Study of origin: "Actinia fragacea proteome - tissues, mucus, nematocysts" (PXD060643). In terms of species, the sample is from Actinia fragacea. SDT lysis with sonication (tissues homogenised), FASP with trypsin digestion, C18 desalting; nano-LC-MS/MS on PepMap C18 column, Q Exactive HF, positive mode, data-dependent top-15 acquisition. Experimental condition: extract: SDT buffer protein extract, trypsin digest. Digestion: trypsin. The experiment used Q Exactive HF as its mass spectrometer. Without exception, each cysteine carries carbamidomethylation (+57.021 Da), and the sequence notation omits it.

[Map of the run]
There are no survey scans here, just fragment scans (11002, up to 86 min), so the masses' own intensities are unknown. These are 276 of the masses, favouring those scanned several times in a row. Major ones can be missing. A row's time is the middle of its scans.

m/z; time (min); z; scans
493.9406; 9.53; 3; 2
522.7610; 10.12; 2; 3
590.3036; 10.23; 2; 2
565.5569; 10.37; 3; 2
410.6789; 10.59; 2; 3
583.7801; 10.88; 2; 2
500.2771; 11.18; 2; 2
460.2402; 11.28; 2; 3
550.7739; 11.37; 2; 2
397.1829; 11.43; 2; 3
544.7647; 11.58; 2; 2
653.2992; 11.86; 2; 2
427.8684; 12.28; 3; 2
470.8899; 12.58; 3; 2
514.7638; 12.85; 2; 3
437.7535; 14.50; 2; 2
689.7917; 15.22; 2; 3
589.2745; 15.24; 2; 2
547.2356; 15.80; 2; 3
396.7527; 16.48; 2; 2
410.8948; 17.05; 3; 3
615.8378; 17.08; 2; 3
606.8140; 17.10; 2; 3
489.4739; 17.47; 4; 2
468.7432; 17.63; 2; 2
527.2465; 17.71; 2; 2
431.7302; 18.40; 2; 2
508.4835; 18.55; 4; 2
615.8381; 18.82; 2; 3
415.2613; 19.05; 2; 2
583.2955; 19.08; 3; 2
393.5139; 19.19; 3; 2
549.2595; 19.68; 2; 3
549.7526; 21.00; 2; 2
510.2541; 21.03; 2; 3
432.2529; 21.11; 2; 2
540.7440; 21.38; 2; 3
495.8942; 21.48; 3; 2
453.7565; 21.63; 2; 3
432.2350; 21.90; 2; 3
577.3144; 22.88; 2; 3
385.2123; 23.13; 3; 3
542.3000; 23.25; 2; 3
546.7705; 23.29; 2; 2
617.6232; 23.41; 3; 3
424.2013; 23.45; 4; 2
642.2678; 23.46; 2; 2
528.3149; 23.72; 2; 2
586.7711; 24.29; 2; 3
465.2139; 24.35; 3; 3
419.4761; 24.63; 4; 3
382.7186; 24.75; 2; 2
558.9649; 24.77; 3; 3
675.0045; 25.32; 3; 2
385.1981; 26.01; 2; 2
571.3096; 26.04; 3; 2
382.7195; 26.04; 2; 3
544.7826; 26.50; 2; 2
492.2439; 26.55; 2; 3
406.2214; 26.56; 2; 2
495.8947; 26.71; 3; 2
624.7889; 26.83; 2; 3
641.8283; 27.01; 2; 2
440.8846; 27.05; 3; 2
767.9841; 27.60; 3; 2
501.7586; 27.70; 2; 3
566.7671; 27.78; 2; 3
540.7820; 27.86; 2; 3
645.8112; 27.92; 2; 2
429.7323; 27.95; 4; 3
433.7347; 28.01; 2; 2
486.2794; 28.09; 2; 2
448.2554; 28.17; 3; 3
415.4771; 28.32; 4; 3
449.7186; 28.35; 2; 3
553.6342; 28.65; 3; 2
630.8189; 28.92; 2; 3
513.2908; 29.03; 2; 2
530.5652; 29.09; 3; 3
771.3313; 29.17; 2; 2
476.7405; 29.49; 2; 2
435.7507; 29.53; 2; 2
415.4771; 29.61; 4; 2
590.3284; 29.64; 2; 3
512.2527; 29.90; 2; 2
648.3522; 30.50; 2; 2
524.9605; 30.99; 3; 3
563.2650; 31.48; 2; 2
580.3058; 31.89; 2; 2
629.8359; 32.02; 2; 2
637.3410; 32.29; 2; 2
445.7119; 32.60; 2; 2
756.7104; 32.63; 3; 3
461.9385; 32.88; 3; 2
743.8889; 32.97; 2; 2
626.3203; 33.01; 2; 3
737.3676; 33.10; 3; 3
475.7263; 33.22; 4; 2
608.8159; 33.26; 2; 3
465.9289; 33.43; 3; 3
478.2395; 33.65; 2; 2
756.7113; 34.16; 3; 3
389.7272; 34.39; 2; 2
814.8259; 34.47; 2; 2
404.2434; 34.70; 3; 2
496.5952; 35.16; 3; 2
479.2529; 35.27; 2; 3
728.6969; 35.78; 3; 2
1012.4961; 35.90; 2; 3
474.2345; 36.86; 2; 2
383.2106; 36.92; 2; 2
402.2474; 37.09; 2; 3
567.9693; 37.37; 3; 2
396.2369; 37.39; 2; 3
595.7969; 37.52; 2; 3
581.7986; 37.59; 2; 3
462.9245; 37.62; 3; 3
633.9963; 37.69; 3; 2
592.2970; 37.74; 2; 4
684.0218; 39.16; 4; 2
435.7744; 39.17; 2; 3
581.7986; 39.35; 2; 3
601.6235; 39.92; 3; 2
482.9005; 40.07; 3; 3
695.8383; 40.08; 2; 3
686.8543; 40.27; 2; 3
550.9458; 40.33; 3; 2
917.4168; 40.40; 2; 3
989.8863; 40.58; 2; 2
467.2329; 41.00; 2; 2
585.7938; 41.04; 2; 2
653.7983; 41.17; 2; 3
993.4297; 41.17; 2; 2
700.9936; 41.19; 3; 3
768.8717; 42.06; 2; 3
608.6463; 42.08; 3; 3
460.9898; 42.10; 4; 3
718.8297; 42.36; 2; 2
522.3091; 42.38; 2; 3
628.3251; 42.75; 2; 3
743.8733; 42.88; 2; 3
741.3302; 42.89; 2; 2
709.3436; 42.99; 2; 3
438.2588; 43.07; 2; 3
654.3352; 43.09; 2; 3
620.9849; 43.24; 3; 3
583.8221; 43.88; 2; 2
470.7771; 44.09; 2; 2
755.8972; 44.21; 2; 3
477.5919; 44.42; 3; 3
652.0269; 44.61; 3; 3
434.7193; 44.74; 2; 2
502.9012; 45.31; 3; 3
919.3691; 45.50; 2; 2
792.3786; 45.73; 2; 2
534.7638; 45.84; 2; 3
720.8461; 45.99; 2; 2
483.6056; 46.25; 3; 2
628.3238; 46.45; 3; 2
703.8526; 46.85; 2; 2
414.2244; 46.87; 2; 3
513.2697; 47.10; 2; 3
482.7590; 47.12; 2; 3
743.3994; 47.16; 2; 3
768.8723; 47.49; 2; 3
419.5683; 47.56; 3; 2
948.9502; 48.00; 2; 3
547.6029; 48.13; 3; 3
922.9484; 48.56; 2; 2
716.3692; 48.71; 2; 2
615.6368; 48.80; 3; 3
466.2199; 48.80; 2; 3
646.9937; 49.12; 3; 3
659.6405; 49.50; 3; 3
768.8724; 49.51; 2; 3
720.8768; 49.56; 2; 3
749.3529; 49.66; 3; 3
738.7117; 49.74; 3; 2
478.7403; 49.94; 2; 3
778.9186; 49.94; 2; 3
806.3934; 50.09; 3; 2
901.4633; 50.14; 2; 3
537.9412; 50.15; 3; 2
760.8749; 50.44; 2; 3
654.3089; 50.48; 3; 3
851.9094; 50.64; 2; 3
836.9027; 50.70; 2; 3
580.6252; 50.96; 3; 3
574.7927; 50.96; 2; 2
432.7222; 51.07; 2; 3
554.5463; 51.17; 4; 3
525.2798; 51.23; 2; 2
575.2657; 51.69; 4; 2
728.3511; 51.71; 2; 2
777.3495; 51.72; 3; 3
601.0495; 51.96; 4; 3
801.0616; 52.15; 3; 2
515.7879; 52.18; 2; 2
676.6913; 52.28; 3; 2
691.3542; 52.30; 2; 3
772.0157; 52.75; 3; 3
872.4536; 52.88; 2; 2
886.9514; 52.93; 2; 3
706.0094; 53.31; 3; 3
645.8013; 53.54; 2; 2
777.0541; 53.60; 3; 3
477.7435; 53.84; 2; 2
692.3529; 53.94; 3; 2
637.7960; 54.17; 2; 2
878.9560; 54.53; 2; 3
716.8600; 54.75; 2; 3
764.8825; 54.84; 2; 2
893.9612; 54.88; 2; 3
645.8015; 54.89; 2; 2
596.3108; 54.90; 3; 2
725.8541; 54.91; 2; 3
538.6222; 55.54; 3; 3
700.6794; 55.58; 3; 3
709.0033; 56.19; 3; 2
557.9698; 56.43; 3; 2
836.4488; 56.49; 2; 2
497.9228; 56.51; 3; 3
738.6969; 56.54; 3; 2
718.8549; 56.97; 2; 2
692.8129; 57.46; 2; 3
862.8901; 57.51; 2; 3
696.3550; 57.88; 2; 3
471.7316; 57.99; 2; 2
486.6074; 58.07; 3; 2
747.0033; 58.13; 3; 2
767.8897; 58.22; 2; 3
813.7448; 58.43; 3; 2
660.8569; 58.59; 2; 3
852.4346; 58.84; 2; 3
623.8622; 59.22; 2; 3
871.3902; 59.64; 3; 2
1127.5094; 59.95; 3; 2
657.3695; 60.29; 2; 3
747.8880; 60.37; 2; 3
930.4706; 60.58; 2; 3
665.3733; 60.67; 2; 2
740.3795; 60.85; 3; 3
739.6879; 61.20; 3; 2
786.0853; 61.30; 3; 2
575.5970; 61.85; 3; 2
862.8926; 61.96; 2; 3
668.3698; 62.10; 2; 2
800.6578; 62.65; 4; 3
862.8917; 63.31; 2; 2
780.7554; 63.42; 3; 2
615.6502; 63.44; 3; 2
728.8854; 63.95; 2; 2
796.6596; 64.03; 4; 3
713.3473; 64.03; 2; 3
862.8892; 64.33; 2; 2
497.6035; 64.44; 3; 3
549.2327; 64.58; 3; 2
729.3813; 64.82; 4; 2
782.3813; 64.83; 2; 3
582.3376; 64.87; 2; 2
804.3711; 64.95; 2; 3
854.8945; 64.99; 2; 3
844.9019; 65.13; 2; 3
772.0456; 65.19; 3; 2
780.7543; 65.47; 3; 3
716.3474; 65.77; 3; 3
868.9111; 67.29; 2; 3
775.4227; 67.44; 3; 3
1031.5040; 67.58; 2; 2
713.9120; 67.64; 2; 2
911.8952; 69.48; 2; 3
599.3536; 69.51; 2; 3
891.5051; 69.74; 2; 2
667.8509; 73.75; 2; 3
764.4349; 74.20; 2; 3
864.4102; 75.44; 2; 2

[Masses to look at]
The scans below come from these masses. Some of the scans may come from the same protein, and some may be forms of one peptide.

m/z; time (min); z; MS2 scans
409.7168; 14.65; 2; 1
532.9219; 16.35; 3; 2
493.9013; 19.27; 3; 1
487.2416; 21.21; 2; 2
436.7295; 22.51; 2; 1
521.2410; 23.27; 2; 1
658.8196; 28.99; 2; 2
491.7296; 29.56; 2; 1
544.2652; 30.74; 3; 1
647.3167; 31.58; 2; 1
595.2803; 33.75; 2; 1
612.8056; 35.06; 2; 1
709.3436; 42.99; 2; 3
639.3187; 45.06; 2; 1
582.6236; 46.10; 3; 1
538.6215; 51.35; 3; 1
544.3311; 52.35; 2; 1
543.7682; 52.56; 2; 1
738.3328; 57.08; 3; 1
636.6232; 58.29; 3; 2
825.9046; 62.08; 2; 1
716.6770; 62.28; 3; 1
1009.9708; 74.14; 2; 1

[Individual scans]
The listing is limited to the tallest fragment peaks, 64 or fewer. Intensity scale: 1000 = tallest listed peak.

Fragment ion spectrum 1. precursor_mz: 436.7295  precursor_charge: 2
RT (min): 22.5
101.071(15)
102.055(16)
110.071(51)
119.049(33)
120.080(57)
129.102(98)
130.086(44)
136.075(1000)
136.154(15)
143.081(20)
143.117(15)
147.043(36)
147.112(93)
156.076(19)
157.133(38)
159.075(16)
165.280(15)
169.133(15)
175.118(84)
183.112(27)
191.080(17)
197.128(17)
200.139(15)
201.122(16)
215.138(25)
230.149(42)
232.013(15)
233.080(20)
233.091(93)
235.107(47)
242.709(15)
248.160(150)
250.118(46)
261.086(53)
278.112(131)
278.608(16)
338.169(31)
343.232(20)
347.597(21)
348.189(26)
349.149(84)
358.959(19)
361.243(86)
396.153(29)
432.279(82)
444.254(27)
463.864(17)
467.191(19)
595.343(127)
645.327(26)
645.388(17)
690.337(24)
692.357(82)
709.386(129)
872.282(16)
Proposed peptides: {"YNYALTK": 0.99}
Ion assignments:
imm Y: 136.075
y2: 248.160
b2: 278.112
y6: 709.386
y5: 595.343
y1-H2O: 129.102
y1: 147.112
y3: 361.243
internal NYA: 349.149
y4: 432.279
y6-NH3: 692.357
b2-NH3: 261.086
internal YA: 235.107
a2: 250.118
y1-NH3: 130.086
y2-H2O: 230.149
internal YAL: 348.189
internal LT: 215.138
y3-H2O: 343.232
internal LT-H2O: 197.128

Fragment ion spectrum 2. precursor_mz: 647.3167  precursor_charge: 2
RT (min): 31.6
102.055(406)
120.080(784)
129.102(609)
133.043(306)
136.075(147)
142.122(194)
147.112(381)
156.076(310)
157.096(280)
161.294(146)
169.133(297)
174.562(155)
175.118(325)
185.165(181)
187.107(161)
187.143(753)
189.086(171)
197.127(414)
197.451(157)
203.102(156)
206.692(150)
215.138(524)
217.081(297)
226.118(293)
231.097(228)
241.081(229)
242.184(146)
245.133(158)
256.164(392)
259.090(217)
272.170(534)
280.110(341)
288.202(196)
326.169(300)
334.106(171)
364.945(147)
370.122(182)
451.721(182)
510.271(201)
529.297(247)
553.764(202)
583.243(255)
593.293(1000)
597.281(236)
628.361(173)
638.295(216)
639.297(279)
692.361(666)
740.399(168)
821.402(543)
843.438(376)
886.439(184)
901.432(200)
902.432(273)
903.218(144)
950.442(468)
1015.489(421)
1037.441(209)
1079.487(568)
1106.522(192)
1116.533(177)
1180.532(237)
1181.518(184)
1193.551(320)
Proposed peptides: {"LTEEEVGEM[+15.9949]IK": 0.99}
Ion assignments:
y5: 593.293
a2: 187.143
y6: 692.361
y1-H2O: 129.102
y9: 1079.487
y7: 821.402
b2: 215.138
y8: 950.442
y9-CH4SO: 1015.489
b2-H2O: 197.127
imm E: 102.055
y1: 147.112
b3-H2O: 326.169
y5-CH4SO: 529.297
y10: 1180.532
y10-CH4SO: 1116.533
y6-CH4SO: 628.361
internal GEM[+15.9949]: 334.106
y2-H2O: 242.184

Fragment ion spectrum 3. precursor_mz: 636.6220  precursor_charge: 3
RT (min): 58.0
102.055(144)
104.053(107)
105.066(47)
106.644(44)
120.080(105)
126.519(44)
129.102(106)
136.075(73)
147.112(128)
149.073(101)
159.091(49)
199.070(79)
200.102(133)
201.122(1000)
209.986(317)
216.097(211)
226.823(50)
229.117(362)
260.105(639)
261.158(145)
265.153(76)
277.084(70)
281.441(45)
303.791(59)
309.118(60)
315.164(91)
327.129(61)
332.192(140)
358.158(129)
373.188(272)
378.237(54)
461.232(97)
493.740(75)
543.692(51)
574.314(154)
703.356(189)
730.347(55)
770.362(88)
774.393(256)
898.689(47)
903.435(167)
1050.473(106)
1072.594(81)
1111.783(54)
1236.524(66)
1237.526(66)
Proposed peptides: {"DLESQVDAM[+15.9949]EAELENAK": 0.99}
Ion assignments:
a2: 201.122
b2: 229.117
y7: 774.393
internal SQ: 216.097
y6: 703.356
y8: 903.435
y5: 574.314
imm E: 102.055
y3: 332.192
b3: 358.158
y1: 147.112
imm M: 104.053
y1-H2O: 129.102
y9: 1050.473
y4: 461.232
y3-NH3: 315.164
internal M[+15.9949]E: 277.084
y11 isotope: 1237.526
y11: 1236.524

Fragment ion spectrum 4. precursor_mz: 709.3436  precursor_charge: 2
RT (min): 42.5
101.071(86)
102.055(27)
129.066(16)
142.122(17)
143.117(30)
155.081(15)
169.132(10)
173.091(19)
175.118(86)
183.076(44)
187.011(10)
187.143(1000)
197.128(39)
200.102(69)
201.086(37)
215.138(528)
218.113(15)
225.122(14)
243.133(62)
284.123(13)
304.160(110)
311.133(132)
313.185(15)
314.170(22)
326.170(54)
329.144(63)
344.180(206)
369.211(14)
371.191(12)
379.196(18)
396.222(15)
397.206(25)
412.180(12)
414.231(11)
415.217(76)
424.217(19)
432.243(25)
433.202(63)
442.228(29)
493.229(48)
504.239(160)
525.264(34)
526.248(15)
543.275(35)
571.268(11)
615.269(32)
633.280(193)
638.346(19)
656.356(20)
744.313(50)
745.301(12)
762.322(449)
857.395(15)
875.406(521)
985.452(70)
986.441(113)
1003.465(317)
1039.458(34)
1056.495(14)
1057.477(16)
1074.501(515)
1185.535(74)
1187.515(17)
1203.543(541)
Proposed peptides: {"TLEAQLEEAEER": 0.99}
Ion assignments:
a2: 187.143
y10: 1203.543
b2: 215.138
y7: 875.406
y9: 1074.501
y6: 762.322
y8: 1003.465
b3: 344.180
y5: 633.280
y4: 504.239
internal EAQ-H2O: 311.133
y8-NH3: 986.441
y2: 304.160
imm Q: 101.071
y1: 175.118
b4: 415.217
y10-H2O: 1185.535
y8-H2O: 985.452
internal AQ: 200.102
internal EAQ: 329.144
y3: 433.202
internal LE: 243.133
b3-H2O: 326.170
y6-H2O: 744.313
y8-H2O^2: 493.229
internal EA-H2O: 183.076
b2-H2O: 197.128
internal EA: 201.086
b5: 543.275
b5-H2O: 525.264
y5-H2O: 615.269
internal LEAQ: 442.228
imm E: 102.055
b4-H2O: 397.206
internal LEA: 314.170
b6: 656.356
b6-H2O: 638.346
internal EA-CO: 173.091
y9-NH3: 1057.477
y7-H2O: 857.395
internal AQL: 313.185
b5-NH3: 526.248
internal LE-H2O: 225.122
y9-H2O: 1056.495
y6-NH3: 745.301
internal QLE: 371.191

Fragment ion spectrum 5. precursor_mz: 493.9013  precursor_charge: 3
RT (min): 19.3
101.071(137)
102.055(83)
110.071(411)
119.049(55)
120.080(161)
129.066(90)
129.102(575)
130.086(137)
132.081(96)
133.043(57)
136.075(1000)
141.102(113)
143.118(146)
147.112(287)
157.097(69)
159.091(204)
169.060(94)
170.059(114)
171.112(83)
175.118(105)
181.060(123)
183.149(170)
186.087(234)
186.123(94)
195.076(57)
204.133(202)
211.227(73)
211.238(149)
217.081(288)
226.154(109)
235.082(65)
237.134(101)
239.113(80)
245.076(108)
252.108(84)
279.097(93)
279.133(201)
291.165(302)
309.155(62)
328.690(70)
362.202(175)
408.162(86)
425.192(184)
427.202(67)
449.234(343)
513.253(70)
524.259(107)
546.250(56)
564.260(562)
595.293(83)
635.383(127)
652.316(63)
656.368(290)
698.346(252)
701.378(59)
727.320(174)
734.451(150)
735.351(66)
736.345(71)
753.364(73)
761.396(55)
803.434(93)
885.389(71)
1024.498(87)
Proposed peptides: {"WTHVAGTYDSASGK": 0.99}
Ion assignments:
imm Y: 136.075
y1-H2O: 129.102
y6: 564.260
imm H: 110.071
y5: 449.234
y3: 291.165
y1: 147.112
imm W: 159.091
y2: 204.133
b3: 425.192
y4: 362.202
y7: 727.320
internal VA-CO: 143.118
internal AG-CO: 101.071
y1-NH3: 130.086
b4: 524.259
internal HV: 237.134
y2-H2O: 186.123
internal YD: 279.097
internal AG: 129.066
internal VA: 171.112
b5: 595.293
internal TH: 239.113
b7: 753.364
y9: 885.389
b7-H2O: 735.351
b6: 652.316
y6-H2O: 546.250

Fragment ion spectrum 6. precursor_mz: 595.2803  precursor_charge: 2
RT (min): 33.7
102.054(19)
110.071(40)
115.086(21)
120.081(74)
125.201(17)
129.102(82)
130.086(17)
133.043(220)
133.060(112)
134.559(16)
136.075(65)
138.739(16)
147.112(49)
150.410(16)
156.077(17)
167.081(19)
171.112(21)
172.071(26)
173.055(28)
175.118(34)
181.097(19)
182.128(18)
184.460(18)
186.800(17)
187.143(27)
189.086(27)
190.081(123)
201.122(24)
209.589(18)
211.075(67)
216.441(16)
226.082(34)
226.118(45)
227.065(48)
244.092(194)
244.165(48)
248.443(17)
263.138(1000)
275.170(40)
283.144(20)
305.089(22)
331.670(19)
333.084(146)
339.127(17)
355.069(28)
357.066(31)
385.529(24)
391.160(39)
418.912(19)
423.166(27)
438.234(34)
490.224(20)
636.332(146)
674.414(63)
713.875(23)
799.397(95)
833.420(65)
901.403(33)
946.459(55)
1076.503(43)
Proposed peptides: {"DQFYPTYQK": 0.99}
Ion assignments:
b2: 244.092
y5: 636.332
y6: 799.397
y1-H2O: 129.102
imm F: 120.081
imm Y: 136.075
y7: 946.459
y1: 147.112
b2-NH3: 227.065
y2: 275.170
b3: 391.160
b2-H2O: 226.082
y3: 438.234
y1-NH3: 130.086

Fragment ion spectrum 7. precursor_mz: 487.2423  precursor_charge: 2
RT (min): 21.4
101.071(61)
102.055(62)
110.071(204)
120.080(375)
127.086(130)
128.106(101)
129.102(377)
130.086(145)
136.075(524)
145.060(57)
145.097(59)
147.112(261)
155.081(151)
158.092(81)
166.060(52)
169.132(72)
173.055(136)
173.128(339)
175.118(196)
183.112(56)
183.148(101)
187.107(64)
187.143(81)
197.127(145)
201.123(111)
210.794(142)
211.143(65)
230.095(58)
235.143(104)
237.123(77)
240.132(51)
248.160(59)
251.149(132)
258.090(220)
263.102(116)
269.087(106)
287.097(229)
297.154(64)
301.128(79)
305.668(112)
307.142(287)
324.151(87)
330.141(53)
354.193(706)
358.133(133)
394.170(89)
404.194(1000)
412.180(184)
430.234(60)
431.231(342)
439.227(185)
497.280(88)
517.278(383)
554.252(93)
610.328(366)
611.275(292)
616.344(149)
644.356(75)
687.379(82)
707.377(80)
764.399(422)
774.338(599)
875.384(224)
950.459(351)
Proposed peptides: {"DGNAVLPCK": 0.99}
Ion assignments:
y3: 404.194
y4: 517.278
y1-H2O: 129.102
y2: 307.142
y1: 147.112
b3: 287.097
y5: 616.344
y1-NH3: 130.086
b2: 173.055
b4: 358.133
b3-H2O: 269.087
y6: 687.379
a2: 145.060
a4: 330.141

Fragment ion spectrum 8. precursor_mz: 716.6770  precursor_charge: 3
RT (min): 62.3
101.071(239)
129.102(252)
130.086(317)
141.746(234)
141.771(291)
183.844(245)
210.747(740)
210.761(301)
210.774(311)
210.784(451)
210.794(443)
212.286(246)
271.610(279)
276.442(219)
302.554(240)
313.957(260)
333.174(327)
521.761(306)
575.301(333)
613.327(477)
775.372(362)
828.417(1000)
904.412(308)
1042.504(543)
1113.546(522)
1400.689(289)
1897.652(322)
Proposed peptides: {"VRDLESQVDAMEAELEN[+0.9840]AK": 0.85}
Ion assignments:
b7: 828.417
b9: 1042.504
b10: 1113.546
b5: 613.327
y7: 775.372
y5: 575.301
y3: 333.174
y1-NH3: 130.086
y8: 904.412
b9^2: 521.761
y1-H2O: 129.102
imm Q: 101.071

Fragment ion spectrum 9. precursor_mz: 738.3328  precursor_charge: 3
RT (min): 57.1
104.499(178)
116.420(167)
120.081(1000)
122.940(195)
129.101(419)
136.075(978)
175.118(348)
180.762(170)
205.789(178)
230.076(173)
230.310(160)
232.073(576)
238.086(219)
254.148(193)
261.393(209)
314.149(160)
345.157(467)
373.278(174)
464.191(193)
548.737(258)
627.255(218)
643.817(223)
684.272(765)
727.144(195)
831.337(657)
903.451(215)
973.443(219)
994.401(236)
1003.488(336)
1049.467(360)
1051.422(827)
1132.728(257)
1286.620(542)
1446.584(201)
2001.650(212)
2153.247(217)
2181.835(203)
Proposed peptides: {"KCPSFLDSNLGYFGYCER": 0.90}
Ion assignments:
imm F: 120.081
imm Y: 136.075
y8: 1051.422
y5: 684.272
y6: 831.337
b9: 1049.467
y1: 175.118
y7: 994.401
y4: 627.255
y3: 464.191

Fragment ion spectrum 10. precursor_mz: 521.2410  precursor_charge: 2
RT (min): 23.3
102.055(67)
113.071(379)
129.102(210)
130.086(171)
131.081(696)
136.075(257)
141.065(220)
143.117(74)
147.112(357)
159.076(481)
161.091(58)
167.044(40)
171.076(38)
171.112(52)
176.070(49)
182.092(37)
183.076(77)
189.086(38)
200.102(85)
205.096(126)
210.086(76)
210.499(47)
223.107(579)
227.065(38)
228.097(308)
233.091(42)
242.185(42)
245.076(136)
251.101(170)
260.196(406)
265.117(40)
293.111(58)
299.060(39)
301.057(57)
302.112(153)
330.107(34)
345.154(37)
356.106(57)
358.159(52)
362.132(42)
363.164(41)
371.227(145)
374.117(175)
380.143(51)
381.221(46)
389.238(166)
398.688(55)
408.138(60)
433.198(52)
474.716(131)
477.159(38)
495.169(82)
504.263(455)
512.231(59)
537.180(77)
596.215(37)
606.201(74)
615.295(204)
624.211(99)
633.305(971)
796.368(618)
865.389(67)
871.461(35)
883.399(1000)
Proposed peptides: {"GTSYEDELK": 0.99}
Ion assignments:
y7: 883.399
y5: 633.305
a2: 131.081
y6: 796.368
internal SY-CO: 223.107
b2: 159.076
y4: 504.263
y2: 260.196
y1: 147.112
b3-H2O: 228.097
imm Y: 136.075
b2-H2O: 141.065
y1-H2O: 129.102
y5-H2O: 615.295
internal EDE: 374.117
y1-NH3: 130.086
internal SY: 251.101
y3: 389.238
y3-H2O: 371.227
internal ED: 245.076
internal SYED: 495.169
internal YEDE: 537.180
imm E: 102.055
y7-H2O: 865.389
internal YED: 408.138
precursor-H2O^2: 512.231
internal YE: 293.111
internal TS-CO: 161.091
internal EDE-H2O: 356.106
y6^2: 398.688
internal DEL: 358.159
y7-H2O^2: 433.198
internal SYE: 380.143
y2-H2O: 242.185
internal SY-H2O: 233.091
internal SYE-H2O: 362.132
internal YE-CO: 265.117
internal ED-H2O: 227.065
internal TS-H2O: 171.076
internal TS: 189.086

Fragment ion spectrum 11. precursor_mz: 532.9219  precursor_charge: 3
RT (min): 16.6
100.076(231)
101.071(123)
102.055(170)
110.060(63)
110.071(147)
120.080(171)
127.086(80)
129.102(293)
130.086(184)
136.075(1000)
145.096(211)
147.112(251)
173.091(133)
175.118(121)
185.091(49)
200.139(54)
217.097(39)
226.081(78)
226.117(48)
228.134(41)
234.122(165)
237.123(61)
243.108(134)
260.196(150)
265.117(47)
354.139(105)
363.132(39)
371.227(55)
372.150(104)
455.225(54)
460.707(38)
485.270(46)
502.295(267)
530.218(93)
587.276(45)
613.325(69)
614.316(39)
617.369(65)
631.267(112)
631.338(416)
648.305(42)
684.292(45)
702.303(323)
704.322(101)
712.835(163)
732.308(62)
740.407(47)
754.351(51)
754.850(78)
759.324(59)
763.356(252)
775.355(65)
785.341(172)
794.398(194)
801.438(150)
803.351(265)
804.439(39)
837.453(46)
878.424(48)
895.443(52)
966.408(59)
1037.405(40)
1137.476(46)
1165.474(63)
Proposed peptides: {"ATEREDTYENQIK": 0.99}
Ion assignments:
imm Y: 136.075
y5: 631.338
b6: 702.303
y1-H2O: 129.102
y4: 502.295
b7: 803.351
y12^2: 763.356
y1: 147.112
a2: 145.096
y6: 794.398
y1-NH3: 130.086
b7-H2O: 785.341
imm E: 102.055
y11^2: 712.835
y2: 260.196
internal NQ: 243.108
b2: 173.091
imm Q: 101.071
internal ENQ-H2O: 354.139
internal ENQ: 372.150
y11-NH3^2: 704.322
internal ERED: 530.218
y12-NH3^2: 754.850
y5-H2O: 613.325
a7: 775.355
internal TY-CO: 237.123
b8: 966.408
y3-NH3: 371.227
y7: 895.443
y12-H2O^2: 754.351
y7-NH3: 878.424
internal TY: 265.117
y4-NH3: 485.270
b6-H2O: 684.292
b5: 587.276
y10^2: 648.305
y5-NH3: 614.316

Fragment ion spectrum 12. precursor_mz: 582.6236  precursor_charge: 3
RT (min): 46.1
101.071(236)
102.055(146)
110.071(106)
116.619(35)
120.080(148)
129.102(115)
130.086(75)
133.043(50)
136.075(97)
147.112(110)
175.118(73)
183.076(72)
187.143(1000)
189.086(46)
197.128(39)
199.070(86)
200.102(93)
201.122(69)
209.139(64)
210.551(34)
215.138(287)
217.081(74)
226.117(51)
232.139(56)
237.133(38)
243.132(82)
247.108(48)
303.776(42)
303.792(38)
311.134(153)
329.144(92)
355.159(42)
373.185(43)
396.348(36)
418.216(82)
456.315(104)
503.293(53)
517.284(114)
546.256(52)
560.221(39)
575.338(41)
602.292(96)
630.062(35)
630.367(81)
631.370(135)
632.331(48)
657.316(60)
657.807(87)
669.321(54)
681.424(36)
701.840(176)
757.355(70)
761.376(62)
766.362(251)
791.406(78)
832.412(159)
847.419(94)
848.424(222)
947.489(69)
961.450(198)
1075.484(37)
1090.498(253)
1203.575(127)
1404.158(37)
Relative to scan 4, this peptide measures about 328.18 Da heavier. Recurring here: scan 4's b2. Shifted by that mass: that scan's y1 to 503.293 (y4 here), y2 to 632.331 (y5 here), y3 to 761.376 (y6 here), y4 to 832.412 (y7 here), y5 to 961.450 (y8 here).
Proposed peptides: {"TLEAQLEEAEERAEK": 0.99}
Ion assignments:
a2: 187.143
b2: 215.138
y9: 1090.498
y13^2: 766.362
imm Q: 101.071
y8: 961.450
y12^2: 701.840
y7: 832.412
internal EAQ-H2O: 311.134
imm E: 102.055
y10: 1203.575
y1-H2O: 129.102
y1: 147.112
y10^2: 602.292
internal AQ: 200.102
internal EAQ: 329.144
y11-NH3^2: 657.807
internal LE: 243.132
y1-NH3: 130.086
y13-H2O^2: 757.355
y6: 761.376
y11-H2O^2: 657.316
y4: 503.293
y5: 632.331
b2-H2O: 197.128

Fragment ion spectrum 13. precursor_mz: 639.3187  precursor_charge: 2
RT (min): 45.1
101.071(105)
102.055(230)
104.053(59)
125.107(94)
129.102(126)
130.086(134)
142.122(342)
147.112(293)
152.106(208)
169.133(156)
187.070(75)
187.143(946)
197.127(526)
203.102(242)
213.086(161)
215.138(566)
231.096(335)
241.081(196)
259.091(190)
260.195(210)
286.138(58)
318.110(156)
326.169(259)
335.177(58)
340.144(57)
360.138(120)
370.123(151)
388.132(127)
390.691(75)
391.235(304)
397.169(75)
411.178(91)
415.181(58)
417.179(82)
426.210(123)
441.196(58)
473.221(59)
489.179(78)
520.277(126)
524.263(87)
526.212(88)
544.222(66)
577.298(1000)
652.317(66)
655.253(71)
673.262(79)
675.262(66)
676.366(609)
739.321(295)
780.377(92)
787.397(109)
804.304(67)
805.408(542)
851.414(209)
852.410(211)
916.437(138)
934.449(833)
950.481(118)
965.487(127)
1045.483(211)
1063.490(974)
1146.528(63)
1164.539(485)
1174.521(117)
Against scan 2, the neutral mass is about 16.00 Da lighter. Shared peaks include scan 2's b2 and y1. Shifted by that mass: that scan's y5 to 577.298, y6 to 676.366, y7 to 805.408, y8 to 934.449, y9 to 1063.490.
Proposed peptides: {"LTEEEVGEMIK": 0.99}
Ion assignments:
y5: 577.298
y9: 1063.490
a2: 187.143
y8: 934.449
y6: 676.366
b2: 215.138
y7: 805.408
b2-H2O: 197.127
y10: 1164.539
internal TE: 231.096
y3: 391.235
y1: 147.112
b3-H2O: 326.169
internal TE-CO: 203.102
imm E: 102.055
y9-H2O: 1045.483
y2: 260.195
internal EE-H2O: 241.081
internal EE: 259.091
internal TE-H2O: 213.086
internal GEM: 318.110
internal EEE-H2O: 370.123
y8-H2O: 916.437
y1-NH3: 130.086
internal EEE: 388.132
y1-H2O: 129.102
y4: 520.277
internal TEE: 360.138
y7-H2O: 787.397
internal VGEM: 417.179
internal TEEE: 489.179
internal GE: 187.070
y10-H2O: 1146.528
b4: 473.221
imm M: 104.053
internal EVG: 286.138
internal EEVG: 415.181

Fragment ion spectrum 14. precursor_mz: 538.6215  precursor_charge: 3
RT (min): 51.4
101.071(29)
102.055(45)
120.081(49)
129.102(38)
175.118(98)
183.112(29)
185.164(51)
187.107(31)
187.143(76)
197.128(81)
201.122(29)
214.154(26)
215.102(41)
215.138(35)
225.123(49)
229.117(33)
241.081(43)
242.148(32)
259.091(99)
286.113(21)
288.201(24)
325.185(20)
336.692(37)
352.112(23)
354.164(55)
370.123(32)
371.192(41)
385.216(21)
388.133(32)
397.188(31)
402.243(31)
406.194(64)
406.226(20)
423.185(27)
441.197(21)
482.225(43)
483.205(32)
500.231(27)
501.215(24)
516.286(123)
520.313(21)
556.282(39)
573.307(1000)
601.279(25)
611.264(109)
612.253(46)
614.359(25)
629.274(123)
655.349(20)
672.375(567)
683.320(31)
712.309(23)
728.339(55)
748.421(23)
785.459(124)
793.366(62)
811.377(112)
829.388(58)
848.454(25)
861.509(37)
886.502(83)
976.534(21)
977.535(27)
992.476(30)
Proposed peptides: {"QLEEEVTLVGNNLR": 0.99}
Ion assignments:
y5: 573.307
y6: 672.375
y7: 785.459
y4: 516.286
b5: 629.274
b7-H2O: 811.377
b5-H2O: 611.264
internal EE: 259.091
y1: 175.118
y8: 886.502
internal TL-H2O: 197.128
internal TL-CO: 187.143
b7: 829.388
b6: 728.339
b3-NH3: 354.164
b2-NH3: 225.123
b5-NH3: 612.253
imm E: 102.055
internal EE-H2O: 241.081
b4-H2O: 482.225
b3: 371.192
y5-NH3: 556.282
y6^2: 336.692
internal TL: 215.138
internal EV: 229.117
internal EEE: 388.133
b2: 242.148
b4-NH3: 483.205
internal EEE-H2O: 370.123
y3: 402.243
internal VT: 201.122
internal VT-H2O: 183.112
a1: 101.071
b4: 500.231
a2: 214.154
a5: 601.279
y2: 288.201
internal LEEE: 501.215
internal GNN: 286.113
y3-NH3: 385.216
y6-NH3: 655.349

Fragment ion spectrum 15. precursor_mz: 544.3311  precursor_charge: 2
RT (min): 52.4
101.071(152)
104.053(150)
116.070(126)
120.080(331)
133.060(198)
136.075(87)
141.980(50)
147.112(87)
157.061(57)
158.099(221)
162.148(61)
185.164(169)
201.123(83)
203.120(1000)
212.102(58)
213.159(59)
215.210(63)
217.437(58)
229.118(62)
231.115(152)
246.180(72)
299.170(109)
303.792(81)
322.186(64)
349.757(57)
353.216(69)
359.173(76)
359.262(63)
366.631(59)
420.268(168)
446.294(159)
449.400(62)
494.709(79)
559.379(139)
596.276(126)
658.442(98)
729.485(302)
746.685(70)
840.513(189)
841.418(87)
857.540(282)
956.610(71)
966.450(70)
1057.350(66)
Proposed peptides: {"MVQAVLSLVK": 0.99}
Ion assignments:
a2: 203.120
y7: 729.485
y8: 857.540
y8-NH3: 840.513
internal VL-CO: 185.164
y8-H2O^2: 420.268
y4: 446.294
b2: 231.115
imm Q: 101.071
imm M: 104.053
y5: 559.379
internal VQA: 299.170
y6: 658.442
y1: 147.112
internal LS: 201.123
b3: 359.173
y2: 246.180
y9: 956.610
y3: 359.262
internal VL: 213.159

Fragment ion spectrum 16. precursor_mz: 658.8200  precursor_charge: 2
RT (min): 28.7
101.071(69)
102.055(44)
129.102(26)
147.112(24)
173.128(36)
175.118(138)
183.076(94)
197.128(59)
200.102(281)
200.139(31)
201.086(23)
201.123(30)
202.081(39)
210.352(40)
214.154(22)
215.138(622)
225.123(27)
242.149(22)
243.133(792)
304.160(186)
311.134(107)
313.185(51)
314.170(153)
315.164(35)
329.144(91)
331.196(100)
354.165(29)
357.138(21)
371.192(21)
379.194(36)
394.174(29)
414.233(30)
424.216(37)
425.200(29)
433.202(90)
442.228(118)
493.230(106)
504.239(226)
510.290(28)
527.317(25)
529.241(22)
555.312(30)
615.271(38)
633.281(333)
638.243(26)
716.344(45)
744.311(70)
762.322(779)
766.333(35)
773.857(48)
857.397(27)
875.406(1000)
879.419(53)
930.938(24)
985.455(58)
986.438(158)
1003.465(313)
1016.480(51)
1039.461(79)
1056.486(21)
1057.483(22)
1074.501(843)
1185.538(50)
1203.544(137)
Against scan 4, this peptide measures about 101.05 Da lighter. The peaks in common include scan 4's y3, y4, y5, y6, y7, y8, y9 and y10. Shifted by that mass: scan 4's b3 to 243.133 (b2 here), b4 to 314.170 (b3 here), b5 to 442.228 (b4 here), b6 to 555.312 (b5 here).
Proposed peptides: {"LEAQLEEAEER": 0.99}
Ion assignments:
y7: 875.406
y9: 1074.501
b2: 243.133
y6: 762.322
a2: 215.138
y5: 633.281
y8: 1003.465
internal AQ: 200.102
y4: 504.239
y2: 304.160
y8-NH3: 986.438
b3: 314.170
y1: 175.118
y10: 1203.544
b4: 442.228
internal EAQ-H2O: 311.134
y8-H2O^2: 493.230
internal EA-H2O: 183.076
internal EAQ: 329.144
y3: 433.202
y6-H2O: 744.311
imm Q: 101.071
y8-H2O: 985.455
internal AQL: 313.185
y10-H2O: 1185.538
imm E: 102.055
y5-H2O: 615.271
b4-H2O: 424.216
a4: 414.233
b5: 555.312
b4-NH3: 425.200
y7-H2O: 857.397
b2-H2O: 225.123
a5: 527.317
internal EA: 201.086
internal QL: 242.149
y9-NH3: 1057.483
internal QL-CO: 214.154
y9-NH3^2: 529.241
internal QLE: 371.192
y9-H2O: 1056.486

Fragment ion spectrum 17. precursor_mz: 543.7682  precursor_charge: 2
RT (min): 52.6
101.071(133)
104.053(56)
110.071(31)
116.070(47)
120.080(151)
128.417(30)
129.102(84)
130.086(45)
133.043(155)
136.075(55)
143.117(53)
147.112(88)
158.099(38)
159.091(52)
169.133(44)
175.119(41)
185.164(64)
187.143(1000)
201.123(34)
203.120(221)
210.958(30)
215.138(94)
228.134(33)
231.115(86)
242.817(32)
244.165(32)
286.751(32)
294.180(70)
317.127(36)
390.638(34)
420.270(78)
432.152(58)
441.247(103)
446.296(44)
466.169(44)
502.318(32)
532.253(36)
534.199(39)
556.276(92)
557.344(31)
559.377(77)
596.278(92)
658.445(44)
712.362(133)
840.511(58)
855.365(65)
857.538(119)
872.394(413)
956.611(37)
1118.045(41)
Proposed peptides: {"TICGVDFFK": 0.99}
Ion assignments:
a2: 187.143
y7: 872.394
imm C(cam): 133.043
imm F: 120.080
y6: 712.362
y3: 441.247
b2: 215.138
y4: 556.276
y1: 147.112
y1-H2O: 129.102
y2: 294.180
y7-NH3: 855.365
internal CGVD: 432.152
y1-NH3: 130.086
internal CGV: 317.127
Probably mixed in: MVQAVLSLVK (2+, m/z 544.33): b2 231.115, y4 446.296, y5 559.377, y6 658.445, y8 857.538, y9 956.611

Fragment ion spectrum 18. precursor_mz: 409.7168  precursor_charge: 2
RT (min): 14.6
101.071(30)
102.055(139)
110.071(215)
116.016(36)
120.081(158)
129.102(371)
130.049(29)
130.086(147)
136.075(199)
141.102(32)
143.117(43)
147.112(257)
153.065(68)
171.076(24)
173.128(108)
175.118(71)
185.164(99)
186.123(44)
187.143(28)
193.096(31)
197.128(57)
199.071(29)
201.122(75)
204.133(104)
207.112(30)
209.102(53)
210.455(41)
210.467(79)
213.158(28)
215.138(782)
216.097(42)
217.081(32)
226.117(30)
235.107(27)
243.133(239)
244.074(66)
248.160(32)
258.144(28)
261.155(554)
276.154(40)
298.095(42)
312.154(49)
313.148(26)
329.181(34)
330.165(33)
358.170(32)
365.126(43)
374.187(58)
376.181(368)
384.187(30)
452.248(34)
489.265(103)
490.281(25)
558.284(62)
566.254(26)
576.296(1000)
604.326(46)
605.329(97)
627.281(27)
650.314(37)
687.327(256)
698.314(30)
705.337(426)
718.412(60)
Proposed peptides: {"LESLDGGK": 0.99}
Ion assignments:
y6: 576.296
a2: 215.138
y3: 261.155
y7: 705.337
y1-H2O: 129.102
y4: 376.181
y1: 147.112
y7-H2O: 687.327
b2: 243.133
y1-NH3: 130.086
imm E: 102.055
internal SL-CO: 173.128
y2: 204.133
y5: 489.265
internal SL: 201.122
b3-H2O: 312.154
y2-H2O: 186.123
b3: 330.165
internal ES: 217.081
y4-H2O: 358.170
internal ES-H2O: 199.071

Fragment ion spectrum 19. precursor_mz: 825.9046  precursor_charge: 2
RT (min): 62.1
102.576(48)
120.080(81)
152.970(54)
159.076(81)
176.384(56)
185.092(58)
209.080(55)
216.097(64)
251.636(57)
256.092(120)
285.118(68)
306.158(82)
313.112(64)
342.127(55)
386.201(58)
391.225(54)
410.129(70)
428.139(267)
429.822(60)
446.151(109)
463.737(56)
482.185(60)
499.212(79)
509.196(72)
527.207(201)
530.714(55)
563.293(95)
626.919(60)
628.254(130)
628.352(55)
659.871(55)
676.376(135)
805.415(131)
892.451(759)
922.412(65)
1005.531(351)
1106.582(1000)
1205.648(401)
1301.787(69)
Proposed peptides: {"DGDGTVTISELGTVMR": 0.99}
Ion assignments:
y10: 1106.582
y8: 892.451
y11: 1205.648
y9: 1005.531
b5-H2O: 428.139
b6-H2O: 527.207
y6: 676.376
y7: 805.415
b7-H2O: 628.254
b5: 446.151
y5: 563.293
y2: 306.158
internal GT: 159.076

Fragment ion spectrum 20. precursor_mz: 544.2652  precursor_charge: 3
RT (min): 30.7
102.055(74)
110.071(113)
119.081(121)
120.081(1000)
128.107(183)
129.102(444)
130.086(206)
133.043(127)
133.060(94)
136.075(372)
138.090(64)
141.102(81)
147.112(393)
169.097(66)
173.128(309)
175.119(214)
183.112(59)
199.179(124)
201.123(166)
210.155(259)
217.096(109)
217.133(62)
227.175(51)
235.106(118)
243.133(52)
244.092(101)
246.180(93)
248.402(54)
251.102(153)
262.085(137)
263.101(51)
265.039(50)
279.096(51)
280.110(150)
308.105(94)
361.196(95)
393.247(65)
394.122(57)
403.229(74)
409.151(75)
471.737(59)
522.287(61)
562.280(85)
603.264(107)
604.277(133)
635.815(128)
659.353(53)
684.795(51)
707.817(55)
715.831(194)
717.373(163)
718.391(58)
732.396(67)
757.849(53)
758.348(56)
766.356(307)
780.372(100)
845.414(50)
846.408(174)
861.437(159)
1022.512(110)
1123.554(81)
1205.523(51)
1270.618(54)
Proposed peptides: {"VTCFTNKEEEFVK": 0.99}
Ion assignments:
imm F: 120.081
y1-H2O: 129.102
y1: 147.112
a2: 173.128
y12^2: 766.356
y1-NH3: 130.086
y11^2: 715.831
b2: 201.123
internal CF-CO: 280.110
internal TC: 262.085
y10^2: 635.815
imm C(cam): 133.043
y8: 1022.512
y6: 780.372
internal CF: 308.105
y2: 246.180
y9^2: 562.280
y9: 1123.554
internal TCF: 409.151
imm E: 102.055
y3: 393.247
y4: 522.287
b2-H2O: 183.112
y12-NH3^2 isotope: 758.348
y10: 1270.618
y12-NH3^2: 757.849
b11-NH3^2: 684.795

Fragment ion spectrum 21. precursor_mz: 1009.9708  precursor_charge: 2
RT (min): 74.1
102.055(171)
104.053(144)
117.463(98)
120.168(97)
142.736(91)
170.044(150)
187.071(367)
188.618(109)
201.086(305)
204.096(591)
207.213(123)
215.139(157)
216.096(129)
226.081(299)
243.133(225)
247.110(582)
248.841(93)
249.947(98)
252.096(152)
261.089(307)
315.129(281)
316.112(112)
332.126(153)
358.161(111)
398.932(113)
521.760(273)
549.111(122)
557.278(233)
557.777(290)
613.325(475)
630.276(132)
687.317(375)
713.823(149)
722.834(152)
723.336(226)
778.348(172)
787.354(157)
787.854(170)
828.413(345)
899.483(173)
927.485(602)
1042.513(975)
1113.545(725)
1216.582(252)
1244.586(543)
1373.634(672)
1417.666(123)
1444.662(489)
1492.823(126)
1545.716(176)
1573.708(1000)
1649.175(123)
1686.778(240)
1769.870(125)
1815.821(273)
Relative to scan 8, the neutral mass is about 129.08 Da lighter. Recurring here: that scan's b5, b7, b9, b9^2 and b10. Moved by the same mass: that scan's y3 to 204.096 (y2 here).
Proposed peptides: {"VRDLESQVDAMEAELENA": 0.99}
Ion assignments:
b14: 1573.708
b9: 1042.513
b10: 1113.545
b12: 1373.634
b8: 927.485
y2: 204.096
b11: 1244.586
b13: 1444.662
b5: 613.325
b12^2: 687.317
y2-NH3: 187.071
b7: 828.413
internal ME: 261.089
internal EA: 201.086
b10^2 isotope: 557.777
y3-H2O: 315.129
b9^2: 521.760
b16: 1815.821
a11: 1216.582
b15: 1686.778
b10^2: 557.278
b13^2 isotope: 723.336
internal LE: 243.133
a14: 1545.716
a8: 899.483
b14-H2O^2: 778.348
imm E: 102.055
b14^2 isotope: 787.854
b14^2: 787.354
internal LE-CO: 215.139
internal AME: 332.126
b13^2: 722.834
b13-H2O^2: 713.823
imm M: 104.053
internal SQ: 216.096
y3-NH3: 316.112
internal DLE: 358.161

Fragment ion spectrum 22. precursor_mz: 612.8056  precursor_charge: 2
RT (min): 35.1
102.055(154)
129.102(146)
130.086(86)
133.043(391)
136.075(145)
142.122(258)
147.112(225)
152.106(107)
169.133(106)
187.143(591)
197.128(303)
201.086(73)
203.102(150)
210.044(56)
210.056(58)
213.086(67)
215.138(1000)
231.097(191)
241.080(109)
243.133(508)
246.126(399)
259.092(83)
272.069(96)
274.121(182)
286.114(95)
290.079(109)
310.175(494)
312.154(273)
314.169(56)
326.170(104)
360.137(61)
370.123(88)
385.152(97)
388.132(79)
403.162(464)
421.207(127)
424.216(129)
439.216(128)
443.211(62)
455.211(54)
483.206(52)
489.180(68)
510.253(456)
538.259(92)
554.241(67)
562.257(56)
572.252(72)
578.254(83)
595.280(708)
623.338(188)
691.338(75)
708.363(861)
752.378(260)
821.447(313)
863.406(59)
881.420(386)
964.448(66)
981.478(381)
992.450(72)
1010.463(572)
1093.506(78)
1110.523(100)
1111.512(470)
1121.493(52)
Proposed peptides: {"LTEEEIAEYK": 0.99}
Ion assignments:
b2: 215.138
a2: 187.143
y8: 1010.463
internal EI: 243.133
y2: 310.175
y9: 1111.512
y4: 510.253
y7: 881.420
b2-H2O: 197.128
y6: 752.378
y1: 147.112
internal TE: 231.097
y5: 623.338
imm E: 102.055
internal TE-CO: 203.102
y1-H2O: 129.102
imm Y: 136.075
y3: 439.216
y3-H2O: 421.207
internal EE-H2O: 241.080
b3-H2O: 326.170
internal EEE-H2O: 370.123
y1-NH3: 130.086
internal EE: 259.092
internal EEE: 388.132
y9-H2O: 1093.506
internal AE: 201.086
y8-H2O: 992.450
internal TEEE: 489.180
internal TE-H2O: 213.086
internal EEIA: 443.211
internal TEE: 360.137
y7-H2O: 863.406
internal EIA: 314.169
b4-H2O: 455.211

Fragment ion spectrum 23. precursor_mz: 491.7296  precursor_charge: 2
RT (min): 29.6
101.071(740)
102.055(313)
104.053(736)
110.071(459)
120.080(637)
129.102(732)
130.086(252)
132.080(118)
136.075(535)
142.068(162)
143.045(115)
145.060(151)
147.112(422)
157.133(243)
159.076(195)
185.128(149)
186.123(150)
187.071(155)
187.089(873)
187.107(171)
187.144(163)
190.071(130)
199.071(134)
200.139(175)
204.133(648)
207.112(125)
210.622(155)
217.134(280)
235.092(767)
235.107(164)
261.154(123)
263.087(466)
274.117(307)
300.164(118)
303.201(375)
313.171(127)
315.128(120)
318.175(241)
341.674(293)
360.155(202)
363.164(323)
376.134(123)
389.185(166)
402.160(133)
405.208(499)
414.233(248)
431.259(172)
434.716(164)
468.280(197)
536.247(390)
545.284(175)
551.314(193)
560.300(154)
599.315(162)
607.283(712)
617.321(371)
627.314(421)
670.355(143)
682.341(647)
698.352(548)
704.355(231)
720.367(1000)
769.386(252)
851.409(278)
Proposed peptides: {"MMLAMSGGGK": 0.99}
Ion assignments:
y8: 720.367
a2: 235.092
imm M: 104.053
y1-H2O: 129.102
y7: 607.283
y2: 204.133
y5: 405.208
b2: 263.087
y1: 147.112
y6: 536.247
y9: 851.409
y1-NH3: 130.086
y4: 318.175
y2-NH3: 187.107
y2-H2O: 186.123
y3: 261.154
y4-H2O: 300.164

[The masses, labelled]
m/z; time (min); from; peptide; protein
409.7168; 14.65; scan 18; LESLDGGK; Retinal dehydrogenase 1-like (A0A6P8HH62)
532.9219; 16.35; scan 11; ATEREDTYENQIK; Tropomyosin-like (A0A6P8IPS3)
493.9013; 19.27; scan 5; WTHVAGTYDSASGK; Uncharacterized protein LOC116289442 (A0A6P8H761)
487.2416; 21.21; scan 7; DGNAVLPCK; Uncharacterized protein LOC116302490 isoform X2 (A0A6P8IM15)
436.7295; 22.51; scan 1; YNYALTK; Uncharacterized protein LOC116289442 (A0A6P8H761)
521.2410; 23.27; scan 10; GTSYEDELK; Calmodulin-like (A0A6P8IVY9)
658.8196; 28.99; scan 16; LEAQLEEAEER; Tropomyosin-like (A0A6P8IPS3)
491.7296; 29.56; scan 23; MMLAMSGGGK; Calmodulin-like (A0A6P8IVY9)
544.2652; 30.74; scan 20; VTCFTNKEEEFVK; Glyoxalase 3-like (A0A6P8HEU5)
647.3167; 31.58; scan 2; LTEEEVGEM[+15.9949]IK; Calmodulin-like (A0A6P8IVY9)
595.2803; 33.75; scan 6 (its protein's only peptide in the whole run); DQFYPTYQK; Gamma-interferon-inducible lysosomal thiol reductase-like (A0A6P8IA42) (rests on one peptide)
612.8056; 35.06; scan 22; LTEEEIAEYK; Calmodulin-like (A0A6P8IVY9)
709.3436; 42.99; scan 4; TLEAQLEEAEER; Tropomyosin-like (A0A6P8IPS3)
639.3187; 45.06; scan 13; LTEEEVGEMIK; Calmodulin-like (A0A6P8IVY9)
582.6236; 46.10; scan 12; TLEAQLEEAEERAEK; Tropomyosin-like (A0A6P8IPS3)
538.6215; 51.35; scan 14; QLEEEVTLVGNNLR; Tropomyosin-like (A0A6P8IPS3)
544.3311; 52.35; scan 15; MVQAVLSLVK; ES1 protein homolog, mitochondrial-like (A0A6P8HR42)
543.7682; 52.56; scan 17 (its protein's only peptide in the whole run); TICGVDFFK; Calbindin-32-like (A0A6P8J2N5) (rests on one peptide)
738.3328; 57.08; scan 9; KCPSFLDSNLGYFGYCER; Uncharacterized protein LOC116302490 isoform X2 (A0A6P8IM15)
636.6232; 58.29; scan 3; DLESQVDAM[+15.9949]EAELENAK; Tropomyosin-like (A0A6P8IPS3)
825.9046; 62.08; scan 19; DGDGTVTISELGTVMR; Calmodulin-like (A0A6P8IVY9)
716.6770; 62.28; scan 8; VRDLESQVDAMEAELEN[+0.9840]AK; Tropomyosin-like (A0A6P8IPS3)
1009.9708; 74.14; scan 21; VRDLESQVDAMEAELENA; Tropomyosin-like (A0A6P8IPS3)

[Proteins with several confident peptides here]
- Scans 1 and 5: 2 peptides of Uncharacterized protein LOC116289442 (LOC116289442, A0A6P8H761, Actinia tenebrosa). These scans cover residues 174-187 and 235-241 of its 320 residues.
- Scans 2, 10, 13, 19, 22 and 23: 5 peptides of Calmodulin-like (LOC116305663, A0A6P8IVY9, Actinia tenebrosa). These scans cover residues 5-14, 23-38, 79-87, 117-127 and 145-154 of its 154 residues.
- Scans 3, 4, 8, 11, 12, 14, 16 and 21: 8 peptides of Tropomyosin-like (LOC116303629, A0A6P8IPS3, Actinia tenebrosa). These scans cover residues 150-163, 172-199 and 204-222 of its 242 residues.
- Scans 7 and 9: 2 peptides of Uncharacterized protein LOC116302490 isoform X2 (LOC116302490, A0A6P8IM15, Actinia tenebrosa). These scans cover residues 95-103 and 265-282 of its 372 residues.